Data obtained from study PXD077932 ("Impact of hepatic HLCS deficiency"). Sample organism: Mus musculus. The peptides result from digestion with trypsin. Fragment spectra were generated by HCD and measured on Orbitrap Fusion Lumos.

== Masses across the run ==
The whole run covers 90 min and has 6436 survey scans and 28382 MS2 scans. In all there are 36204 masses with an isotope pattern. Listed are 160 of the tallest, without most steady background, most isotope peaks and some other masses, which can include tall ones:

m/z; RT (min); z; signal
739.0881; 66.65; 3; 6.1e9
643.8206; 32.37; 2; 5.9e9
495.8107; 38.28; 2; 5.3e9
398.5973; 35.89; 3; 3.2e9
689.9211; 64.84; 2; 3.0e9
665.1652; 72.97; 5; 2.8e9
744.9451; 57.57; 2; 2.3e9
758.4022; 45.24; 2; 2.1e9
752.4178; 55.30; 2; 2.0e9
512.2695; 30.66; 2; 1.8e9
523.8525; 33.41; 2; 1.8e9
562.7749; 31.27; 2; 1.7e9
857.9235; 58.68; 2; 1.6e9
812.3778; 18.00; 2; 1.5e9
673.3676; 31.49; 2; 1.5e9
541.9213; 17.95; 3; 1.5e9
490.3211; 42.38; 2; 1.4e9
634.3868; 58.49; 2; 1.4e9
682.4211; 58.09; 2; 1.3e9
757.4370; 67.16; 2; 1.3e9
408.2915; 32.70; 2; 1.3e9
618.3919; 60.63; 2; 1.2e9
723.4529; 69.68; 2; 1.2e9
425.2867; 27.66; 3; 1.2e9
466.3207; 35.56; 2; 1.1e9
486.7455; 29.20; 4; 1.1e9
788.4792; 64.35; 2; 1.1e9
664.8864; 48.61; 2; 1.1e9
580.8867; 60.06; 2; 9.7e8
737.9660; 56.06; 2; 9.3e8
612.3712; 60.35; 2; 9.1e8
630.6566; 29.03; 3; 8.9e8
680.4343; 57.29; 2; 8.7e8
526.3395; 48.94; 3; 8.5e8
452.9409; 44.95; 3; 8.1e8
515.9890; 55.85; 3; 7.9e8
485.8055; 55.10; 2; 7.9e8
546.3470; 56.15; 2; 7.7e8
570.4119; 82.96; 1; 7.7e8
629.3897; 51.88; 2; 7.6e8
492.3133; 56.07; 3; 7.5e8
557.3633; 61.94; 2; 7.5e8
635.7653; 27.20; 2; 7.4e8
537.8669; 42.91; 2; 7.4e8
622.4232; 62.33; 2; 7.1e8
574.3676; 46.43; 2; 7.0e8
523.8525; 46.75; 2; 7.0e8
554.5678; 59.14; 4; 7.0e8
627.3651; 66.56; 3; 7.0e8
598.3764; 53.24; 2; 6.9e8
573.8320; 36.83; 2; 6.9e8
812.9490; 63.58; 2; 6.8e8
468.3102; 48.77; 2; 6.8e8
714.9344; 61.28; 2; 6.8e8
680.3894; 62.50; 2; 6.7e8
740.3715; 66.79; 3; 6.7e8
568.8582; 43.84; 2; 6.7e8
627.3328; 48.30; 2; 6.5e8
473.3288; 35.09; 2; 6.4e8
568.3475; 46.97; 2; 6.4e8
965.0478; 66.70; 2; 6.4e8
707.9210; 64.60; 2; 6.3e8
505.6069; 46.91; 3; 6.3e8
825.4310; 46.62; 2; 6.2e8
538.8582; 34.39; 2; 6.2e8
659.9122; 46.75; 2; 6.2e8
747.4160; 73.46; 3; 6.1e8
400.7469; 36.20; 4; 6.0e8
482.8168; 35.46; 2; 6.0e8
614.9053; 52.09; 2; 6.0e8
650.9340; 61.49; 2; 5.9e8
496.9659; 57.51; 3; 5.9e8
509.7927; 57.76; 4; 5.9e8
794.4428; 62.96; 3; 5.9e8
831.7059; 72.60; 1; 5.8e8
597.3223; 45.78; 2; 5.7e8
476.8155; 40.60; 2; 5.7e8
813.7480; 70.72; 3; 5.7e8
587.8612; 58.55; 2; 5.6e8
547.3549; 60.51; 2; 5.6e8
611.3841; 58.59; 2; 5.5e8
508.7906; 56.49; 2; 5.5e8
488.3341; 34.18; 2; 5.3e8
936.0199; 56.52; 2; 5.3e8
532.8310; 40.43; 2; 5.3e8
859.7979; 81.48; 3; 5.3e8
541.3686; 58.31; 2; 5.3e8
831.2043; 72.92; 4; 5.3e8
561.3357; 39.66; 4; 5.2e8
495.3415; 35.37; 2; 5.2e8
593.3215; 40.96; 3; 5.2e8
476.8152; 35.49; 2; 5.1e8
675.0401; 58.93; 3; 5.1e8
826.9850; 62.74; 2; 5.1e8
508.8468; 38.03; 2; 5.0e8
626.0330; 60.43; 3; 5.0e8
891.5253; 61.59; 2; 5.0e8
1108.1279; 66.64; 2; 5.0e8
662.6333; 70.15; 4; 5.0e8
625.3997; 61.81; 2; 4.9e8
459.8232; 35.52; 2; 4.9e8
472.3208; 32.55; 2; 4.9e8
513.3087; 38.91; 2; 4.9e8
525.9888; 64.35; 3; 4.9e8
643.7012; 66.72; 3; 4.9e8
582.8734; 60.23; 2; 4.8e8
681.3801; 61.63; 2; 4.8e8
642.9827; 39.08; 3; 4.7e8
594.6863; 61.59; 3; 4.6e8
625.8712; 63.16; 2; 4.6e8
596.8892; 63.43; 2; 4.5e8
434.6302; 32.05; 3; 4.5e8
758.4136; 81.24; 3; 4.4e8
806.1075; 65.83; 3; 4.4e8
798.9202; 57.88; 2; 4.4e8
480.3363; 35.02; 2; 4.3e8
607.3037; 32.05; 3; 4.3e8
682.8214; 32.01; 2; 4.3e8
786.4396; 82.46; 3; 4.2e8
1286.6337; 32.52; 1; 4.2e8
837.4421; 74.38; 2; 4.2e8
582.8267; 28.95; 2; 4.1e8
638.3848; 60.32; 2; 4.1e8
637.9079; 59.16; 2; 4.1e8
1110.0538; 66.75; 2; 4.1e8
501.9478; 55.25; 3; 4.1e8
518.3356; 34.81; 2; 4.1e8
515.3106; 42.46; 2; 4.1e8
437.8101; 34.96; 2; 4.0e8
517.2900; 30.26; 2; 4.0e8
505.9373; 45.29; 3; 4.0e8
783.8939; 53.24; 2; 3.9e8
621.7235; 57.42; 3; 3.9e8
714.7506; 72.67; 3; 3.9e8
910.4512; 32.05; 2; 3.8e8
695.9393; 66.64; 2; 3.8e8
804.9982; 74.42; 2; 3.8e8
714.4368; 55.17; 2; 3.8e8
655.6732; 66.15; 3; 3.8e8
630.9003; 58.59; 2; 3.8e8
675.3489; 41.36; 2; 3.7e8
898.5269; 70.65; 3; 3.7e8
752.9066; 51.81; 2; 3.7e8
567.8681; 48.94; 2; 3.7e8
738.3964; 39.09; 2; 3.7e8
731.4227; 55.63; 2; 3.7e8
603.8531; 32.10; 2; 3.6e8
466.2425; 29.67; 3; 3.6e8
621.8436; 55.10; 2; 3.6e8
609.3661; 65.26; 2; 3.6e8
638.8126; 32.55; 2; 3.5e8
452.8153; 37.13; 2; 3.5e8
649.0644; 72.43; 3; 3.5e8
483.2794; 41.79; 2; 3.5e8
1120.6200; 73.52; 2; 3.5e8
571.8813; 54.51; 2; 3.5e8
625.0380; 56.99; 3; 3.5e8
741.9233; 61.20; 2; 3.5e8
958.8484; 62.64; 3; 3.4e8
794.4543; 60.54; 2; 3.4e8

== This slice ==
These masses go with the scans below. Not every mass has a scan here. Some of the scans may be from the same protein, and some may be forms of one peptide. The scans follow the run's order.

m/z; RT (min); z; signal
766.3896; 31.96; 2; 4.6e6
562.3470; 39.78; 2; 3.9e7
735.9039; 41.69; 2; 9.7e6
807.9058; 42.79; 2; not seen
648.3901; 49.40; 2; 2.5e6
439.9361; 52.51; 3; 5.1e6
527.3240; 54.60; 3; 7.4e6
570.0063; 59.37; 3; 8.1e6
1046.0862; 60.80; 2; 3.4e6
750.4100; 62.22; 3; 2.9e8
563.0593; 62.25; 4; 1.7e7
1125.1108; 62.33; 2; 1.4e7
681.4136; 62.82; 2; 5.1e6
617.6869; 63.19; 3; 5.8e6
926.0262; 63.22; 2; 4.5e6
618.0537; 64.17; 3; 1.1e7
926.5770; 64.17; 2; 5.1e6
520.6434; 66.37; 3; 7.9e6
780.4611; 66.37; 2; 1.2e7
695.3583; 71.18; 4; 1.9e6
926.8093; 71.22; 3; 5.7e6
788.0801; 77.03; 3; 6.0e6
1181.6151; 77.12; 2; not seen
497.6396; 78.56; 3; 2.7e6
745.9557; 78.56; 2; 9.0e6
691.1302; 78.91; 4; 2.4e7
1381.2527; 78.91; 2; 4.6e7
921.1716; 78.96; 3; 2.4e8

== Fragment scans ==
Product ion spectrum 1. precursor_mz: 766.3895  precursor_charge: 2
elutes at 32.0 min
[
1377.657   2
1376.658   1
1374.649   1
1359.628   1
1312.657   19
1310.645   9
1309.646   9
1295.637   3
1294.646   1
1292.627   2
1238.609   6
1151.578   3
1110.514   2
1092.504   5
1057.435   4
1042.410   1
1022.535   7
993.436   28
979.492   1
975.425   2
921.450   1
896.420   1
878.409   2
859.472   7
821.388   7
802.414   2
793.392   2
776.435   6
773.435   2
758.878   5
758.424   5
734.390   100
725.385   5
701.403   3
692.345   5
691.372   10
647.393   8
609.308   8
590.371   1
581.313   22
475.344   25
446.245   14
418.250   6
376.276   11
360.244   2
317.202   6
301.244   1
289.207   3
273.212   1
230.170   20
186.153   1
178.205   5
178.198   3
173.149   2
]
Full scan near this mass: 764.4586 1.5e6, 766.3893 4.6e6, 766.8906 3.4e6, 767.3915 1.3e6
Peptide: [+229.1629]-SEYM[+15.9949]EGDVK[+229.1629], 99%
Peak identities: tag ion 230.170 | a1 289.207 | b1 317.202 | y1 376.276 | a2 418.250 | b2 446.245 | y2 475.344 | a3 581.313 | y3 590.371 | b3 609.308 | y4 647.393 | b4-CH4SO 692.345 | parent-CH4SO 2+ 734.390 | y5-H2O 758.424 | y5 776.435 | b5-CH4SO 821.388 | y6-CH4SO 859.472 | b6-CH4SO 878.409 | b7-CH4SO 993.436 | y7-CH4SO 1022.535 | b7 1057.435 | b8-CH4SO 1092.504 | y8-CH4SO 1151.578

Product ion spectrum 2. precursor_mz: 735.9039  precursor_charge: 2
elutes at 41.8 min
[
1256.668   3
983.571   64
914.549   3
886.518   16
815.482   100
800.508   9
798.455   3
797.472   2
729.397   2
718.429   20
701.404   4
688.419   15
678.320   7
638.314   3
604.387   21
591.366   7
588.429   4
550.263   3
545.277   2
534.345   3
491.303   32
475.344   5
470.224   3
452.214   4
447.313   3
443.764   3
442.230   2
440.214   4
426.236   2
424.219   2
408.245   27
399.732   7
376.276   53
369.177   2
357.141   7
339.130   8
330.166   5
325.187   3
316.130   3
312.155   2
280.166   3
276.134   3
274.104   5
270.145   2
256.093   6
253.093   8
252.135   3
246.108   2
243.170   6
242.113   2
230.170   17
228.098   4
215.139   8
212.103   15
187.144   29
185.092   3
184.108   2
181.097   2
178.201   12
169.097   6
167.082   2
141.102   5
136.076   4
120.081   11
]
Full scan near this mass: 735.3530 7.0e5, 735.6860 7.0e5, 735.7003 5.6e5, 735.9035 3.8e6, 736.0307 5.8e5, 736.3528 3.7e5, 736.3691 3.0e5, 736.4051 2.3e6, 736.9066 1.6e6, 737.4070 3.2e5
Peptide: TLDGTPAPNIDK[+229.1629], 99%
Peak identities: internal PA-CO 141.102 | internal PA 169.097 | internal PN-CO 184.108 | a2 187.144 | internal PN 212.103 | b2 215.139 | tag ion 230.170 | internal TPA-H2O 252.135 | internal DGT-H2O 256.093 | internal TPA 270.145 | internal DGT 274.104 | b3-H2O 312.155 | internal PNI 325.187 | b3 330.166 | b4-H2O 369.177 | y1 376.276 | internal PNID 440.214 | y6 2+ 443.764 | b5-H2O 470.224 | y2 491.303 | y3 604.387 | b7-H2O 638.314 | y4-NH3 701.404 | y4 718.429 | y5-H2O 797.472 | y5-NH3 798.455 | y5 815.482 | y6 886.518 | y7 983.571 | y10 1256.668

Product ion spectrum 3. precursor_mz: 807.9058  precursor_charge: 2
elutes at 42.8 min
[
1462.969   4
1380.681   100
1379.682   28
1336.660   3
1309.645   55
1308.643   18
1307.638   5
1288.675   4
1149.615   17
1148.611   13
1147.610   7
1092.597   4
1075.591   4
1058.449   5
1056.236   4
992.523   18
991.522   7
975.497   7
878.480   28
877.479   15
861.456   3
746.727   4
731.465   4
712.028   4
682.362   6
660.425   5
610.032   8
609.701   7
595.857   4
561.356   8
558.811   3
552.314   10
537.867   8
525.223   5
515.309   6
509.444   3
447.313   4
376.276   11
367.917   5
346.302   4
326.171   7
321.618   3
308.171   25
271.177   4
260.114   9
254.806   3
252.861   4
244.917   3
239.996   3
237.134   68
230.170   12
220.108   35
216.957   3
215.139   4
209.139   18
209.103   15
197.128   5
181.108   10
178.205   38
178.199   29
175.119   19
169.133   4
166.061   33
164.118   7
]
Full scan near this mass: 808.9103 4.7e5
Peptide: unassigned

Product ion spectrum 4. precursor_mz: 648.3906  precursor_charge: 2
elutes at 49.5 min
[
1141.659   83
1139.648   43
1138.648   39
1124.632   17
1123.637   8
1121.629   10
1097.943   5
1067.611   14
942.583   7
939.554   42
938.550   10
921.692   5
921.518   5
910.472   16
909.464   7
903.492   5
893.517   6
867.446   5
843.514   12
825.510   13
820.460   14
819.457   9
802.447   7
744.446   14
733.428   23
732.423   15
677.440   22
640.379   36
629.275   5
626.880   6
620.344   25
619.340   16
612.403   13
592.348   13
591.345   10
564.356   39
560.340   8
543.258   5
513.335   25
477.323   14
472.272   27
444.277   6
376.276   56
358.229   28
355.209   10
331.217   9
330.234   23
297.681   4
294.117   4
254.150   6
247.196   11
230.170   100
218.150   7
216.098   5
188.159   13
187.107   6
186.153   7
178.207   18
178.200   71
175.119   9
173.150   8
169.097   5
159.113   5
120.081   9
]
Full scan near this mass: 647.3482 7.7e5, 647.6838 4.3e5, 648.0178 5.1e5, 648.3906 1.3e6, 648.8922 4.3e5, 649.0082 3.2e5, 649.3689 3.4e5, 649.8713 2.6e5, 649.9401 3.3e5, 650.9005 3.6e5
Peptide: [+229.1629]-QNFLSTK[+229.1629], 99%
Peak identities: imm(F) 120.081 | tag ion 230.170 | a1 330.234 | b1 358.229 | y1 376.276 | a2 444.277 | b2 472.272 | y2 477.323 | y3 564.356 | a3 591.345 | b3 619.340 | y4 677.440 | b4 732.423 | b5 819.457 | y6-NH3 921.518 | y6 938.550

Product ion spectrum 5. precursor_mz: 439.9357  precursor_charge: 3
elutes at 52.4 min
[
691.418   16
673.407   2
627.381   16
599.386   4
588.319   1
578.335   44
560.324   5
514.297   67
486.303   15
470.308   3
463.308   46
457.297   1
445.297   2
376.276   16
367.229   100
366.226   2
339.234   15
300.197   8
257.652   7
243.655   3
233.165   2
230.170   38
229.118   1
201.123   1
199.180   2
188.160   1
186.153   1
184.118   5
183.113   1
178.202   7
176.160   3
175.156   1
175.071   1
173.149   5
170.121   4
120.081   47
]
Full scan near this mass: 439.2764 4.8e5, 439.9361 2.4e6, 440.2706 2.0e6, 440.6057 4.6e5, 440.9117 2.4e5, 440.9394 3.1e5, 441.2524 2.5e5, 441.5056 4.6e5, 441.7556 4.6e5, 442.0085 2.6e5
Peptide: [+229.1629]-HFLLDSK[+229.1629], 99%
Peak identities: imm(F) 120.081 | b1 2+ 184.118 | internal LD-CO 201.123 | internal LD 229.118 | tag ion 230.170 | b2 2+ 257.652 | a1 339.234 | b1 367.229 | y1 376.276 | y2-H2O 445.297 | y2 463.308 | a2 486.303 | b2 514.297 | y3-H2O 560.324 | y3 578.335 | a3 599.386 | b3 627.381 | y4-H2O 673.407 | y4 691.418

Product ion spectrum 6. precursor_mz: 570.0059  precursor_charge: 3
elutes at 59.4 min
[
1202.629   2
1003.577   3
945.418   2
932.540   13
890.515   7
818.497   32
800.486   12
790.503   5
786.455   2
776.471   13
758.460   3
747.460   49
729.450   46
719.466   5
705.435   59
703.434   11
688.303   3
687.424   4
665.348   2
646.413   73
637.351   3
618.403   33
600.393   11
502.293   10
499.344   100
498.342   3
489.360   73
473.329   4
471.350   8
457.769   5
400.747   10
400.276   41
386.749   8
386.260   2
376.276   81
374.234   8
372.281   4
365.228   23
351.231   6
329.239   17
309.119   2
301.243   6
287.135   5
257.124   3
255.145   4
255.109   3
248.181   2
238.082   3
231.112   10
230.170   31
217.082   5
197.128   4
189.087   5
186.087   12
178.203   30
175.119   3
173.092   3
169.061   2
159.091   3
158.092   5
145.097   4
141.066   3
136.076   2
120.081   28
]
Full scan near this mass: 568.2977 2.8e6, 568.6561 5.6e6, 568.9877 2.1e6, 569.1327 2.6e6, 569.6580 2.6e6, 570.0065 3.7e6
Peptide: [+229.1629]-VAVFTANASEIK[+229.1629], 99%
Peak identities: imm(F) 120.081 | internal TA-CO 145.097 | internal AN-CO 158.092 | internal TA 173.092 | internal AN 186.087 | internal SE-CO 189.087 | internal SE 217.082 | tag ion 230.170 | internal ANA 257.124 | internal TAN 287.135 | a1 301.243 | b1 329.239 | a2 372.281 | y1 376.276 | b2 400.276 | a3 471.350 | y2 489.360 | b3 499.344 | y3-H2O 600.393 | y3 618.403 | b4 646.413 | y4-H2O 687.424 | y4 705.435 | a5 719.466 | b5-H2O 729.450 | b5 747.460 | y5-H2O 758.460 | y5 776.471 | a6 790.503 | b6-H2O 800.486 | b6 818.497 | y6 890.515 | b7 932.540 | b8 1003.577 | b10-NH3 1202.629

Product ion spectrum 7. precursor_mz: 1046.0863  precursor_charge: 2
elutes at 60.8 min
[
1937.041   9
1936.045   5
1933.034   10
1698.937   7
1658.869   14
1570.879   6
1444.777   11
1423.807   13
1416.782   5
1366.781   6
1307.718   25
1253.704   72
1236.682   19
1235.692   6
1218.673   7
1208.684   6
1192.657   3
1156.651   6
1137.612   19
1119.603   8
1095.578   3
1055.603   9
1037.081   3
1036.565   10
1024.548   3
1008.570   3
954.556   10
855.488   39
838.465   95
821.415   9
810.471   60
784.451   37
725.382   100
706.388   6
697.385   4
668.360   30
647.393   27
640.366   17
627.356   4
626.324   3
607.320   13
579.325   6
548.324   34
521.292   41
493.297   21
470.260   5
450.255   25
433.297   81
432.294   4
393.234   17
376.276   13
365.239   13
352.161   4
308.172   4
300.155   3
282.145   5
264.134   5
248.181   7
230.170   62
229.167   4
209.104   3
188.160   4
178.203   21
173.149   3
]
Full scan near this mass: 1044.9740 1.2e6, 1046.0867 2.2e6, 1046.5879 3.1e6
Peptide: [+229.1629]-YGAFGLPTTVAHVDGK[+229.1629], 99%
Peak identities: internal AH 209.104 | tag ion 230.170 | internal PTT-H2O 282.145 | internal PTT 300.155 | internal VAH 308.172 | internal HVD 352.161 | a1 365.239 | y1 376.276 | b1 393.234 | y2 433.297 | b2 450.255 | internal PTTVA 470.260 | a3 493.297 | b3 521.292 | y3 548.324 | internal PTTVAH 607.320 | y10 2+ 627.356 | a4 640.366 | y4 647.393 | b4 668.360 | a5 697.385 | b5 725.382 | y5 784.451 | a6 810.471 | b6 838.465 | y6 855.488 | y7 954.556 | a8 1008.570 | b8 1036.565 | parent-H2O 2+ 1037.081 | y8 1055.603 | b9-H2O 1119.603 | b9 1137.612 | y9 1156.651 | a10 1208.684 | b10-H2O 1218.673 | y10-H2O 1235.692 | b10 1236.682 | y10 1253.704 | b11 1307.718 | y11 1366.781 | a12 1416.782 | y12 1423.807 | b12 1444.777 | y13 1570.879 | b14 1658.869 | y15 1698.937

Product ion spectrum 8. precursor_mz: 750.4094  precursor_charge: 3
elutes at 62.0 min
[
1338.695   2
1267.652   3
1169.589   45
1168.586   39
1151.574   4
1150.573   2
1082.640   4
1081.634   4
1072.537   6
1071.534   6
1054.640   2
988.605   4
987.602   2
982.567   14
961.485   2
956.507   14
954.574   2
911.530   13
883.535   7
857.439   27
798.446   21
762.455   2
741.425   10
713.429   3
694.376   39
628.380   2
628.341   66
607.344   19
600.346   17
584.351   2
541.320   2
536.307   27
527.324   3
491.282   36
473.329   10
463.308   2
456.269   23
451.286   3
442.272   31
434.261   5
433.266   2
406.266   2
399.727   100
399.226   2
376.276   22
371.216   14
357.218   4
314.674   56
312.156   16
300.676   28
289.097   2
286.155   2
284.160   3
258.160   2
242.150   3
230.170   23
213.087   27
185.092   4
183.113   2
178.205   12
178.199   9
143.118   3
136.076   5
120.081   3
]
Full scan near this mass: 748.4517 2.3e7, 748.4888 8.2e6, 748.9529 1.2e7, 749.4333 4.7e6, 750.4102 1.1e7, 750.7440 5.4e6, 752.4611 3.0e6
Peptide: [+229.1629]-GFGHIGIAVPDVYSAC[+57.0215]K[+229.1629], 99%
Peak identities: imm(F) 120.081 | imm(Y) 136.076 | internal PD-CO 185.092 | internal PD 213.087 | tag ion 230.170 | internal GIA 242.150 | internal VPD 312.156 | b4 2+ 314.674 | b5 2+ 371.216 | y1 376.276 | b6 2+ 399.727 | a2 406.266 | b2 434.261 | b7 2+ 456.269 | b3 491.282 | y2 536.307 | b9 2+ 541.320 | a4 600.346 | y3 607.344 | b4 628.341 | y4 694.376 | a5 713.429 | b5 741.425 | b6 798.446 | y5 857.439 | a7 883.535 | b7 911.530 | a8 954.574 | y6 956.507 | b8 982.567 | y7 1071.534 | y7 13C 1072.537 | b9 1081.634 | b9 13C 1082.640 | y8-H2O 1150.573 | y8 1168.586 | y8 13C 1169.589 | y9 1267.652 | y10 1338.695

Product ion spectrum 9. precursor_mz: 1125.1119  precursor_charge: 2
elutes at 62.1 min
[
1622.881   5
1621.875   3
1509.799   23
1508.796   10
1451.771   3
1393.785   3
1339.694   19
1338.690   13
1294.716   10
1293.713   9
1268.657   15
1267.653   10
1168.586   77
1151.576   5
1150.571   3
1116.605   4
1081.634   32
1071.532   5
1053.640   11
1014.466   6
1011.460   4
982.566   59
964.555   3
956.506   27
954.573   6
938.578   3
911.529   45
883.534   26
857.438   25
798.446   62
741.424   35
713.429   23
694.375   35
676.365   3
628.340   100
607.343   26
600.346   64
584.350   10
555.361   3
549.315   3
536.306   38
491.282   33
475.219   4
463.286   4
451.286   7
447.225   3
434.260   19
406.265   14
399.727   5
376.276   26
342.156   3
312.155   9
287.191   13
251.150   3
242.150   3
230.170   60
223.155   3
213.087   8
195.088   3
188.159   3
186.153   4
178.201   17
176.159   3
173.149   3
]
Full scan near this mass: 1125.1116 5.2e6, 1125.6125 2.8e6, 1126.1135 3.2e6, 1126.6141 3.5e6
The same neutral mass as scan 8, at another charge and at about the same time. Recurring here: scan 8's y3, y4, y5, y6, y7, y8, y9 and y10.
Peptide: [+229.1629]-GFGHIGIAVPDVYSAC[+57.0215]K[+229.1629], 99%
Peak identities: internal GH 195.088 | internal PD 213.087 | internal HI-CO 223.155 | tag ion 230.170 | internal GIA 242.150 | internal HI 251.150 | b1 287.191 | internal VPD 312.155 | internal FGH 342.156 | y1 376.276 | a2 406.265 | b2 434.260 | a3 463.286 | internal PDVY 475.219 | b3 491.282 | y2 536.306 | a4 600.346 | y3 607.343 | b4 628.340 | y4-H2O 676.365 | y4 694.375 | a5 713.429 | b5 741.424 | b6 798.446 | y5 857.438 | a7 883.534 | b7 911.529 | a8 954.573 | y6 956.506 | b8-H2O 964.555 | b8 982.566 | a9 1053.640 | y7 1071.532 | b9 1081.634 | parent-NH3 2+ 1116.605 | y8-H2O 1150.571 | y8-H2O 13C 1151.576 | y8 1168.586 | y9 1267.653 | y9 13C 1268.657 | b11 1293.713 | b11 13C 1294.716 | y10 1338.690 | y10 13C 1339.694 | y11 1451.771 | y12 1508.796 | y13 1621.875 | y13 13C 1622.881

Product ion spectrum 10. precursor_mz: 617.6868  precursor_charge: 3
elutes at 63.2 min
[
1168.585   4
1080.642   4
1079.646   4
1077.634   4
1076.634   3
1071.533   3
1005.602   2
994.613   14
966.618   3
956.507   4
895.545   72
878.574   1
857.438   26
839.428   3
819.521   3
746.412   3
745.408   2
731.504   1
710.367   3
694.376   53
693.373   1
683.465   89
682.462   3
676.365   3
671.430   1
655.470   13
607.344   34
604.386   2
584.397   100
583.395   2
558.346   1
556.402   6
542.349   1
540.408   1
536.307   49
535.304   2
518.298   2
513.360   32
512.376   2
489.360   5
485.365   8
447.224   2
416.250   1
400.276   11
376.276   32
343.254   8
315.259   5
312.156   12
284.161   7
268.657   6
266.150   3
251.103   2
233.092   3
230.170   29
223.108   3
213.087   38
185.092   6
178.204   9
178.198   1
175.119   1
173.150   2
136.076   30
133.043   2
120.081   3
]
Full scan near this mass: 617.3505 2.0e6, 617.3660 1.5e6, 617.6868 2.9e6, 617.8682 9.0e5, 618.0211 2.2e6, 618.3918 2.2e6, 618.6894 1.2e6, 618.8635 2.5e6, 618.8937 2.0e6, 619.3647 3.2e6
Against scan 8, this peptide measures about 398.17 Da lighter. Shared peaks include that scan's y1, y2, y3, y4, y5, y6, y7 and y8. Moved by the same mass: that scan's b5 to 343.254 (b1 here), b6 to 400.276 (b2 here), b7 to 513.360 (b3 here), b8 to 584.397 (b4 here), b9 to 683.465 (b5 here).
Peptide: [+229.1629]-IGIAVPDVYSAC[+57.0215]K[+229.1629], 99%
Peak identities: imm(C(cam)) 133.043 | imm(Y) 136.076 | internal PD-CO 185.092 | internal PD 213.087 | internal YS-CO 223.108 | tag ion 230.170 | internal YS-H2O 233.092 | internal YS 251.103 | y2 2+ 268.657 | internal VPD 312.156 | a1 315.259 | b1 343.254 | y1 376.276 | b2 400.276 | a3 485.365 | b3 513.360 | y2-H2O 518.298 | y2 536.307 | a4 556.402 | b4 584.397 | y3 607.344 | a5 655.470 | y4-H2O 676.365 | b5 683.465 | y4 694.376 | y5-H2O 839.428 | y5 857.438 | b7 895.545 | y6 956.507 | a8 966.618 | b8 994.613 | y7 1071.533 | y8 1168.585

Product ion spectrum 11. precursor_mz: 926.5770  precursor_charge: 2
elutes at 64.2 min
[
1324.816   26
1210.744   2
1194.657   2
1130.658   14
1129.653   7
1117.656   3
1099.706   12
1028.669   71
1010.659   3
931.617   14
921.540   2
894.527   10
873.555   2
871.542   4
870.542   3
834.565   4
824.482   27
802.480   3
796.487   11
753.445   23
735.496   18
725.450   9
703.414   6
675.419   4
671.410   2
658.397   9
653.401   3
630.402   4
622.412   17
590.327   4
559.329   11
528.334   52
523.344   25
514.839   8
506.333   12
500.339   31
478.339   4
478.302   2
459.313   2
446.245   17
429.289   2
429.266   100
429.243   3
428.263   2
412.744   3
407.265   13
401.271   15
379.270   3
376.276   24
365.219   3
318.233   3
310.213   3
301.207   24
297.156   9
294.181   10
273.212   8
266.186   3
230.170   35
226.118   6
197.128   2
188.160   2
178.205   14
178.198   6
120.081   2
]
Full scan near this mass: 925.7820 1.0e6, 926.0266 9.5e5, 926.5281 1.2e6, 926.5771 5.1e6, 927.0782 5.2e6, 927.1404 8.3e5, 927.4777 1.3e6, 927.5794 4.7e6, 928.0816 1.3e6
Peptide: [+229.1629]-AQVPQAPPVLVFK[+229.1629], 99%
Peak identities: imm(F) 120.081 | internal VP 197.128 | internal PQ 226.118 | tag ion 230.170 | a1 273.212 | internal PPV 294.181 | internal PQA 297.156 | b1 301.207 | internal PVL 310.213 | internal APPV 365.219 | y1 376.276 | a2 401.271 | internal PPVL 407.265 | b2 429.266 | a3 500.339 | internal PPVLV 506.333 | y7 2+ 514.839 | y2 523.344 | b3 528.334 | internal PQAPPV 590.327 | y3 622.412 | internal PPVLVF 653.401 | a5 725.450 | y4 735.496 | b5 753.445 | a6 796.487 | b6 824.482 | y5 834.565 | b7 921.540 | y6 931.617 | y7 1028.669 | y8 1099.706 | b9 1117.656 | y9-NH3 1210.744 | y10 1324.816

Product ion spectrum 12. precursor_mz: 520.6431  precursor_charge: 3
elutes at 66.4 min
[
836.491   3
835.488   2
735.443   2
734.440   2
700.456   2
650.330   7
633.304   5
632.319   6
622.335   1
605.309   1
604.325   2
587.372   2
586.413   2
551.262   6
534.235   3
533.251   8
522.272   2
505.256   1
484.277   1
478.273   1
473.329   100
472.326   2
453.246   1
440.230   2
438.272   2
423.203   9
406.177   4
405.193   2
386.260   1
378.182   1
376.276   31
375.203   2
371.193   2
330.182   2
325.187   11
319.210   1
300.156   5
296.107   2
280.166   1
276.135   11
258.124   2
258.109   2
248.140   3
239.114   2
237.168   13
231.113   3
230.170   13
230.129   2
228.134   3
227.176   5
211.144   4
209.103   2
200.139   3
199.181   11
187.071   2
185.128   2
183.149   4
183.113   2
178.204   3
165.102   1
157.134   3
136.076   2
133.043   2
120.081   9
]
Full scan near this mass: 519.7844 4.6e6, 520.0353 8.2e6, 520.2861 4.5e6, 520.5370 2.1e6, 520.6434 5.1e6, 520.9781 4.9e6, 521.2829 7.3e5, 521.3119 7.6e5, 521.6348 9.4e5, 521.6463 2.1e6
Peptide: QFFQVPLNIPK[+229.1629], 99%
Peak identities: imm(F) 120.081 | internal PL-CO 183.149 | internal QV-CO 200.139 | internal PL 211.144 | internal QV 228.134 | tag ion 230.170 | y2 2+ 237.168 | a2 248.140 | b2-H2O 258.124 | b2 276.135 | internal QVP 325.187 | internal FQV 375.203 | y1 376.276 | b3-H2O 405.193 | b3-NH3 406.177 | b3 423.203 | internal QVPL 438.272 | y2 473.329 | internal FFQV 522.272 | b4-H2O 533.251 | b4-NH3 534.235 | b4 551.262 | y3 586.413 | a5 622.335 | b5-H2O 632.319 | b5-NH3 633.304 | b5 650.330 | y4 700.456

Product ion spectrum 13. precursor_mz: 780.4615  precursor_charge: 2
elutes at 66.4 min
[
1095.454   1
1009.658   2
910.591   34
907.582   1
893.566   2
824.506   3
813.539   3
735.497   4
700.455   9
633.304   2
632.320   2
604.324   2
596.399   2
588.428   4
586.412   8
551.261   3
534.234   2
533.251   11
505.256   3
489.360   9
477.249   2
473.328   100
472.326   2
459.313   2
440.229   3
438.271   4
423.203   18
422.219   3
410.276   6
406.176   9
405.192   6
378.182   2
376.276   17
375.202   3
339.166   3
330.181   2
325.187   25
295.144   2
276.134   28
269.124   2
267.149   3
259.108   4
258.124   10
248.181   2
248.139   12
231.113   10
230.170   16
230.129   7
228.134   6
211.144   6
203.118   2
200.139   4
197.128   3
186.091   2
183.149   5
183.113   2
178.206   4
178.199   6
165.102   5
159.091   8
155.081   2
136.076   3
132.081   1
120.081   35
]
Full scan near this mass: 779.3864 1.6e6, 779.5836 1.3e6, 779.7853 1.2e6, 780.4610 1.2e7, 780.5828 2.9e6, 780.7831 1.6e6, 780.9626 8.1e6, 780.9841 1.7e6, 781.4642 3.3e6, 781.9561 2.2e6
The same neutral mass as scan 12, at another charge and at about the same time. Shared peaks include that scan's b2, b3, b4, y1, y2, y3 and y4.
Peptide: QFFQVPLNIPK[+229.1629], 99%
Peak identities: imm(F) 120.081 | internal PL-CO 183.149 | internal VP 197.128 | internal QV-CO 200.139 | internal PL 211.144 | internal QV 228.134 | tag ion 230.170 | a2 248.139 | b2-H2O 258.124 | b2-NH3 259.108 | internal FF-CO 267.149 | b2 276.134 | internal FF 295.144 | internal QVP 325.187 | internal FQV 375.202 | y1 376.276 | b3-H2O 405.192 | b3-NH3 406.176 | b3 423.203 | internal QVPL 438.271 | y2 473.328 | b4-H2O 533.251 | b4-NH3 534.234 | b4 551.261 | y3 586.412 | b5-H2O 632.320 | b5-NH3 633.304 | y4 700.455 | y5 813.539 | y6-NH3 893.566 | y6 910.591 | y7 1009.658

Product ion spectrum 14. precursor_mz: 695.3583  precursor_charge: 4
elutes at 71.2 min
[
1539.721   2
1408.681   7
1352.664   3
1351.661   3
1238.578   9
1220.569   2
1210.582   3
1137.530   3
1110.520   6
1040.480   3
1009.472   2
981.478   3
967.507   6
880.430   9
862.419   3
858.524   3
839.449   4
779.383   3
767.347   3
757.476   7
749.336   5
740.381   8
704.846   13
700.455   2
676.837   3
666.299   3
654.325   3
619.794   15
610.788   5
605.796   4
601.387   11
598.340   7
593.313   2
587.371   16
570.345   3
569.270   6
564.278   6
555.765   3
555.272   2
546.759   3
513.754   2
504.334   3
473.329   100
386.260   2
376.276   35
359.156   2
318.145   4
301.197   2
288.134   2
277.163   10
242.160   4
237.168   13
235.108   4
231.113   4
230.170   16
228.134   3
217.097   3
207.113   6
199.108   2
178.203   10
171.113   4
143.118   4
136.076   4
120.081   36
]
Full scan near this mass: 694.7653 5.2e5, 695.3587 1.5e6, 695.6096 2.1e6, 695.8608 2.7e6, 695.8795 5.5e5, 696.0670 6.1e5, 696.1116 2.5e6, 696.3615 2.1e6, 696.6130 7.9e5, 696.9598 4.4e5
Peptide: TPGTWSHITEQIGMFSFTGLNPK[+229.1629], 99%
Peak identities: imm(F) 120.081 | a2 171.113 | b2 199.108 | internal FS-CO 207.113 | internal FS-H2O 217.097 | a3 228.134 | tag ion 230.170 | internal FS 235.108 | y2 2+ 237.168 | internal TW 288.134 | internal TEQ 359.156 | y1 376.276 | y2 473.329 | b10-H2O 2+ 546.759 | b10 2+ 555.765 | y3-NH3 570.345 | y3 587.371 | b11-H2O 2+ 610.788 | b11 2+ 619.794 | internal PGTWSH 666.299 | y4 700.455 | b13 2+ 704.846 | b7-H2O 749.336 | y5 757.476 | b7 767.347 | y6 858.524 | b8-H2O 862.419 | b8 880.430 | b9 981.478 | b10 1110.520 | a11 1210.582 | b11-H2O 1220.569 | b11 1238.578 | b12 1351.661 | b12 13C 1352.664 | b13 1408.681 | b14 1539.721

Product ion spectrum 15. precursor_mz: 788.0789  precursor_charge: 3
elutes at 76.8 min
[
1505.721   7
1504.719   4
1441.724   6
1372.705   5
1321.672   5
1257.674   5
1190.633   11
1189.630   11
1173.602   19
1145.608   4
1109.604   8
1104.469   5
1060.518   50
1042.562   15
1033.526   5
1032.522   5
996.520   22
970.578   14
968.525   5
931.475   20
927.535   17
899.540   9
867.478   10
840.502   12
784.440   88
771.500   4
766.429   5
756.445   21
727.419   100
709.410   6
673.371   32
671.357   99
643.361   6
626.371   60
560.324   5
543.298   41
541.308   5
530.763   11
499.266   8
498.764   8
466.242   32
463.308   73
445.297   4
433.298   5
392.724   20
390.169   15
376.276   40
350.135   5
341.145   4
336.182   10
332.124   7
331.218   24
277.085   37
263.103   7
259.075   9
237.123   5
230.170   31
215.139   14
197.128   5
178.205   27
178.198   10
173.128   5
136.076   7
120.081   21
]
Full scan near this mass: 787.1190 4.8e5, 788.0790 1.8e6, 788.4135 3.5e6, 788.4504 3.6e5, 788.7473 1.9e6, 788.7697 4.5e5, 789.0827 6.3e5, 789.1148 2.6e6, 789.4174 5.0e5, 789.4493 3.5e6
Peptide: [+229.1629]-TPDQIM[+15.9949]ELFDSITYSK[+229.1629], 99%
Peak identities: imm(F) 120.081 | imm(Y) 136.076 | internal IT-H2O 197.128 | internal IT 215.139 | tag ion 230.170 | internal M[+15.9949]E-H2O 259.075 | internal FD 263.103 | internal M[+15.9949]E 277.085 | b1 331.218 | internal FDS-H2O 332.124 | internal PDQ 341.145 | internal FDS 350.135 | y1 376.276 | internal IM[+15.9949]E 390.169 | y2-H2O 445.297 | y2 463.308 | b3 543.298 | y3 626.371 | a4 643.361 | b4 671.357 | y4-H2O 709.410 | y4 727.419 | a5 756.445 | b5-H2O 766.429 | b5 784.440 | y5 840.502 | b6-CH4SO 867.478 | y6 927.535 | b6 931.475 | b7-CH4SO 996.520 | a7 1032.522 | a7 13C 1033.526 | y7 1042.562 | b7 1060.518 | b8-CH4SO 1109.604 | a8 1145.608 | b8 1173.602 | y8 1189.630 | y8 13C 1190.633 | b11-H2O 1504.719 | b11-H2O 13C 1505.721

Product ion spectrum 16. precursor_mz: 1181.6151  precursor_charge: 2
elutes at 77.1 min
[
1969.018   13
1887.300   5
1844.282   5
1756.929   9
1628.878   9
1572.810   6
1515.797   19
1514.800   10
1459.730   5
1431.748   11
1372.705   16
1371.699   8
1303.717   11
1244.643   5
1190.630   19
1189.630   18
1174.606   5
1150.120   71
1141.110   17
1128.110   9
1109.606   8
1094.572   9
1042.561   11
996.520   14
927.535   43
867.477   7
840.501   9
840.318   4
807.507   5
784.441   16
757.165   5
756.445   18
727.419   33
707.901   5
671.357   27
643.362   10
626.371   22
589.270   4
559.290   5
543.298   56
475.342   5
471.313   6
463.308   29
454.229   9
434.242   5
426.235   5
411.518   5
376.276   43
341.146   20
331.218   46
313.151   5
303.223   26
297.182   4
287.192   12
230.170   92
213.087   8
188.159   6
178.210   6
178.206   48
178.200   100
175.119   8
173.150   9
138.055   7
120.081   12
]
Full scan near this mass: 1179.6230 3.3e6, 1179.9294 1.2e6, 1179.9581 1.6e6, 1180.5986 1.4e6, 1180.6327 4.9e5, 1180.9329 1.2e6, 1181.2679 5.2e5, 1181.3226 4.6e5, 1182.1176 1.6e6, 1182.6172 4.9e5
The same neutral mass as scan 15, at another charge and at about the same time. Recurring here: that scan's y1, y2, y3, y4, y5, y6, y7 and y8.
Peptide: [+229.1629]-TPDQIM[+15.9949]ELFDSITYSK[+229.1629], 99%
Peak identities: imm(F) 120.081 | tag ion 230.170 | a1 303.223 | b1 331.218 | internal PDQ 341.146 | y1 376.276 | internal PDQI 454.229 | y2 463.308 | b3 543.298 | y3 626.371 | a4 643.362 | b4 671.357 | y4 727.419 | a5 756.445 | b5 784.441 | y5 840.501 | b6-CH4SO 867.477 | y6 927.535 | b7-CH4SO 996.520 | y7 1042.561 | b8-CH4SO 1109.606 | y8 1189.630 | y8 13C 1190.630 | b10-CH4SO 1371.699 | y10 1431.748 | y11-CH4SO 1514.800

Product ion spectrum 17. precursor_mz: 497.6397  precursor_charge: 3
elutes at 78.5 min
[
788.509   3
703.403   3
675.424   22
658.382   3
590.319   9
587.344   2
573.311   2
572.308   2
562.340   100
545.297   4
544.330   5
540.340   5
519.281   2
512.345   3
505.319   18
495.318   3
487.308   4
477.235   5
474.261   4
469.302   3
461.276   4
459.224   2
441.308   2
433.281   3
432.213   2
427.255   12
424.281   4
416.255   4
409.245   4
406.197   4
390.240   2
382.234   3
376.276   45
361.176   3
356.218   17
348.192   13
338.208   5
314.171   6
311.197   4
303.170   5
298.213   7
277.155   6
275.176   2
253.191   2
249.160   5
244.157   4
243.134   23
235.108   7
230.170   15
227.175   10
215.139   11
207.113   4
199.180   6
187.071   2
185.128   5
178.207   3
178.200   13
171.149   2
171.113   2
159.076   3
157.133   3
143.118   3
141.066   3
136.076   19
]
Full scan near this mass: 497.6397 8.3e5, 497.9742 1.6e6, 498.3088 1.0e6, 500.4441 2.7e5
Peptide: LELLAYLLGEK[+229.1629], 99%
Peak identities: imm(Y) 136.076 | internal LG-CO 143.118 | internal LA-CO 157.133 | internal GE-CO 159.076 | internal LG 171.113 | internal LA 185.128 | internal GE 187.071 | internal LL-CO 199.180 | internal AY-CO 207.113 | a2 215.139 | internal LL 227.175 | tag ion 230.170 | internal AY 235.108 | b2 243.134 | y2-H2O 2+ 244.157 | internal YL-CO 249.160 | internal YL 277.155 | internal LLA 298.213 | b3-H2O 338.208 | internal LAY 348.192 | b3 356.218 | y1 376.276 | internal YLL 390.240 | internal ELLA 427.255 | a4 441.308 | internal LLAY 461.276 | b4 469.302 | y2-H2O 487.308 | y2 505.319 | a5 512.345 | b5 540.340 | y3-H2O 544.330 | y3 562.340 | y4 675.424 | b6 703.403 | y5 788.509

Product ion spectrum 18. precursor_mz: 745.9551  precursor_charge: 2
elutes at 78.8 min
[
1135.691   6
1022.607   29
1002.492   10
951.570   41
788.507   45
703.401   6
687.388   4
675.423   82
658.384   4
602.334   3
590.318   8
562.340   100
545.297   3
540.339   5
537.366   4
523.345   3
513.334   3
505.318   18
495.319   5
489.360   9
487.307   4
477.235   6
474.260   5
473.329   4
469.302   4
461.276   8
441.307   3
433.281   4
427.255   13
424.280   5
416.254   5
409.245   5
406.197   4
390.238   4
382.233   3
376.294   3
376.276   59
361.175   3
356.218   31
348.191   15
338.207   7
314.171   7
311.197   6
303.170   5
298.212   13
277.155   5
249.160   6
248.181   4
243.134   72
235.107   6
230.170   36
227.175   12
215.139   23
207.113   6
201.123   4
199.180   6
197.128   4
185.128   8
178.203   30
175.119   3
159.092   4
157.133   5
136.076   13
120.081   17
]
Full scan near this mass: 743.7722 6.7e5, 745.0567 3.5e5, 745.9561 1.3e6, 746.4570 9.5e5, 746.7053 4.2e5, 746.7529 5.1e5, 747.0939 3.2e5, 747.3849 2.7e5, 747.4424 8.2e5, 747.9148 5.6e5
The same neutral mass as scan 17, in a different charge state and at about the same time. The peaks in common include scan 17's b4, b5, b6, y1, y2, y3, y4 and y5.
Peptide: LELLAYLLGEK[+229.1629], 99%
Peak identities: imm(Y) 136.076 | internal LA-CO 157.133 | internal LA 185.128 | internal LL-CO 199.180 | internal AY-CO 207.113 | a2 215.139 | internal LL 227.175 | tag ion 230.170 | internal AY 235.107 | b2 243.134 | internal YL-CO 249.160 | internal YL 277.155 | internal LLA 298.212 | b3-H2O 338.207 | internal LAY 348.191 | b3 356.218 | y1 376.276 | internal YLL 390.238 | internal ELLA 427.255 | a4 441.307 | internal LLAY 461.276 | b4 469.302 | y2-H2O 487.307 | y2 505.318 | b5 540.339 | y3 562.340 | y4 675.423 | b6 703.401 | y5 788.507 | y6 951.570 | y7 1022.607 | y8 1135.691

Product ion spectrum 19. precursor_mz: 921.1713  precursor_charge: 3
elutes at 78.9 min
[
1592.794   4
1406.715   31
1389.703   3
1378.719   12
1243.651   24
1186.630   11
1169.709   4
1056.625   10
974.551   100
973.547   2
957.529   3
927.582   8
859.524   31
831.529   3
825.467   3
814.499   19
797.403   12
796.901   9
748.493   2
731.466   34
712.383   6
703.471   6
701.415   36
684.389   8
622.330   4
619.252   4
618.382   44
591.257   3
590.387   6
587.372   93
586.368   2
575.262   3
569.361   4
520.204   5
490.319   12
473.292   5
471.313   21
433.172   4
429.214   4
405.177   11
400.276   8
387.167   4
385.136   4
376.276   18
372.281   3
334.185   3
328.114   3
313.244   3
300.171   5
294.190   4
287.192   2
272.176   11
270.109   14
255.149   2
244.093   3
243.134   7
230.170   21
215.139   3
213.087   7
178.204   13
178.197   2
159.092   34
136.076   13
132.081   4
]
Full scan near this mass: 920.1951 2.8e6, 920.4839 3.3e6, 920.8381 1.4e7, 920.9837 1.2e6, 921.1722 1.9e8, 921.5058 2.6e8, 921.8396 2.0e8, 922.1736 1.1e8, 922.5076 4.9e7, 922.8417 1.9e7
Peptide: [+229.1629]-GLAFIQDPDGYWIEILNPNK[+229.1629], 99%
Peak identities: imm(Y) 136.076 | imm(W) 159.092 | internal DP 213.087 | internal IE-CO 215.139 | tag ion 230.170 | internal IE 243.134 | internal QD 244.093 | internal PDG 270.109 | internal WI-CO 272.176 | b1 287.192 | y3 2+ 294.190 | internal WI 300.171 | internal DPD 328.114 | a2 372.281 | y1 376.276 | internal DPDG 385.136 | b2 400.276 | internal WIE 429.214 | internal PDGY 433.172 | b3 471.313 | y2-NH3 473.292 | y2 490.319 | y3-H2O 569.361 | y3 587.372 | a4 590.387 | b4 618.382 | internal PDGYW 619.252 | y4-NH3 684.389 | y4 701.415 | a5 703.471 | b5 731.466 | y5 814.499 | a6 831.529 | b6 859.524 | y6 927.582 | b7-NH3 957.529 | b7 974.551 | y7 1056.625 | y8 1169.709 | b9 1186.630 | b10 1243.651 | a11 1378.719 | b11 1406.715 | b12 1592.794

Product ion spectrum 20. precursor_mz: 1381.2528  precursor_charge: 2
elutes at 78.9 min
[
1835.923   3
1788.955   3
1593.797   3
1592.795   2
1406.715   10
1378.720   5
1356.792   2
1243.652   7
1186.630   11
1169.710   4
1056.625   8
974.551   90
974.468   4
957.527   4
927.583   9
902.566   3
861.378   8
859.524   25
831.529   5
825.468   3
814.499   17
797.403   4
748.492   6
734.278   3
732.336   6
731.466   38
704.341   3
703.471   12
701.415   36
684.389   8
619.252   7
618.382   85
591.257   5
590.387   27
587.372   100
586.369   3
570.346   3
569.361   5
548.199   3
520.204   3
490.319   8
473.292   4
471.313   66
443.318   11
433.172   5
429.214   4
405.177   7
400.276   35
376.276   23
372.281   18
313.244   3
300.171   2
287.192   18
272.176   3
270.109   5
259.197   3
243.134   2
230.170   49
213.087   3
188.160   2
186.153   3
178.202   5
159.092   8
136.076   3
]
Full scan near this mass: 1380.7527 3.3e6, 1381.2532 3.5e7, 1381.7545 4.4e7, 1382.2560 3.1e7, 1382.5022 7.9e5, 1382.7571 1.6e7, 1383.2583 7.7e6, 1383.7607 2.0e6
Same neutral mass as scan 19, at another charge and at about the same time. Recurring here: scan 19's y1, y2, y3, y4, y5, y6, y7 and y8.
Peptide: [+229.1629]-GLAFIQDPDGYWIEILNPNK[+229.1629], 99%
Peak identities: imm(Y) 136.076 | imm(W) 159.092 | internal DP 213.087 | tag ion 230.170 | internal IE 243.134 | a1 259.197 | internal PDG 270.109 | internal WI-CO 272.176 | b1 287.192 | internal WI 300.171 | a2 372.281 | y1 376.276 | b2 400.276 | internal WIE 429.214 | internal PDGY 433.172 | a3 443.318 | b3 471.313 | y2-NH3 473.292 | y2 490.319 | y3-H2O 569.361 | y3-NH3 570.346 | y3 587.372 | a4 590.387 | b4 618.382 | internal PDGYW 619.252 | y4-NH3 684.389 | y4 701.415 | a5 703.471 | b5 731.466 | internal PDGYWI 732.336 | y5 814.499 | a6 831.529 | b6 859.524 | y6 927.583 | b7-NH3 957.527 | b7 974.551 | y7 1056.625 | y8 1169.710 | b9 1186.630 | b10 1243.652 | a11 1378.720 | b11 1406.715 | b12 1592.795 | b12 13C 1593.797

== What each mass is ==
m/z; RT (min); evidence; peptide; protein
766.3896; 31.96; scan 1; [+229.1629]-SEYM[+15.9949]EGDVK[+229.1629]; Anpep
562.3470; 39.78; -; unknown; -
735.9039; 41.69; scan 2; TLDGTPAPNIDK[+229.1629]; Anpep
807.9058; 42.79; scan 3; unknown; -
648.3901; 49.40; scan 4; [+229.1629]-QNFLSTK[+229.1629]; Mrpl1
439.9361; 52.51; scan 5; [+229.1629]-HFLLDSK[+229.1629]; Anpep
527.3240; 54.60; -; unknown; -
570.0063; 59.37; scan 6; [+229.1629]-VAVFTANASEIK[+229.1629]; Mrpl1
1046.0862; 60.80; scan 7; [+229.1629]-YGAFGLPTTVAHVDGK[+229.1629]; Gstk1
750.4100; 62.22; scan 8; [+229.1629]-GFGHIGIAVPDVYSAC[+57.0215]K[+229.1629]; Glo1
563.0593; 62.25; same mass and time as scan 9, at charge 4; [+229.1629]-GFGHIGIAVPDVYSAC[+57.0215]K[+229.1629]; Glo1
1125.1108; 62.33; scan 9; [+229.1629]-GFGHIGIAVPDVYSAC[+57.0215]K[+229.1629]; Glo1
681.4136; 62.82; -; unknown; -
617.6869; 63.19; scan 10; [+229.1629]-IGIAVPDVYSAC[+57.0215]K[+229.1629]; Glo1
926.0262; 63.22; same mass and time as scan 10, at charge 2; [+229.1629]-IGIAVPDVYSAC[+57.0215]K[+229.1629]; Glo1
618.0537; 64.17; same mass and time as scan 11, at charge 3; [+229.1629]-AQVPQAPPVLVFK[+229.1629]; Got1
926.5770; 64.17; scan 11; [+229.1629]-AQVPQAPPVLVFK[+229.1629]; Got1
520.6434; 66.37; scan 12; QFFQVPLNIPK[+229.1629]; Gstk1
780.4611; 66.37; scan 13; QFFQVPLNIPK[+229.1629]; Gstk1
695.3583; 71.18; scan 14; TPGTWSHITEQIGMFSFTGLNPK[+229.1629]; Got1
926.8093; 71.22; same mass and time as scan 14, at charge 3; TPGTWSHITEQIGMFSFTGLNPK[+229.1629]; Got1
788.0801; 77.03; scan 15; [+229.1629]-TPDQIM[+15.9949]ELFDSITYSK[+229.1629]; Anpep
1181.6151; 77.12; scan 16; [+229.1629]-TPDQIM[+15.9949]ELFDSITYSK[+229.1629]; Anpep
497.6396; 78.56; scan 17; LELLAYLLGEK[+229.1629]; Gstk1
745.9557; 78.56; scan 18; LELLAYLLGEK[+229.1629]; Gstk1
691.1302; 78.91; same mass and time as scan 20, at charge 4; [+229.1629]-GLAFIQDPDGYWIEILNPNK[+229.1629]; Glo1
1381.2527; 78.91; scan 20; [+229.1629]-GLAFIQDPDGYWIEILNPNK[+229.1629]; Glo1
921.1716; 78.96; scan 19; [+229.1629]-GLAFIQDPDGYWIEILNPNK[+229.1629]; Glo1

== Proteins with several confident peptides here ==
- Scans 1, 2, 5, 15 and 16: 4 peptides of Aminopeptidase N (Anpep, P97449). These scans cover residues 141-152, 196-204, 463-478 and 565-571 of its 966 residues.
- Scans 4 and 6: 2 peptides of Large ribosomal subunit protein uL1m (Mrpl1, Q99N96). These scans cover residues 162-173 and 255-261 of its 336 residues.
- Scans 7, 12, 13, 17 and 18: 3 peptides of Glutathione S-transferase kappa 1 (Gstk1, Q9DCM2). These scans cover residues 75-85, 178-193 and 203-213 of its 226 residues.
- Scans 8, 9, 10, 19 and 20: 3 peptides of Lactoylglutathione lyase (Glo1, Q9CPU0). These scans cover residues 124-140 and 160-179 of its 184 residues.
- Scans 11 and 14: 2 peptides of Aspartate aminotransferase, cytoplasmic (Got1, P05201). These scans cover residues 8-20 and 347-369 of its 413 residues.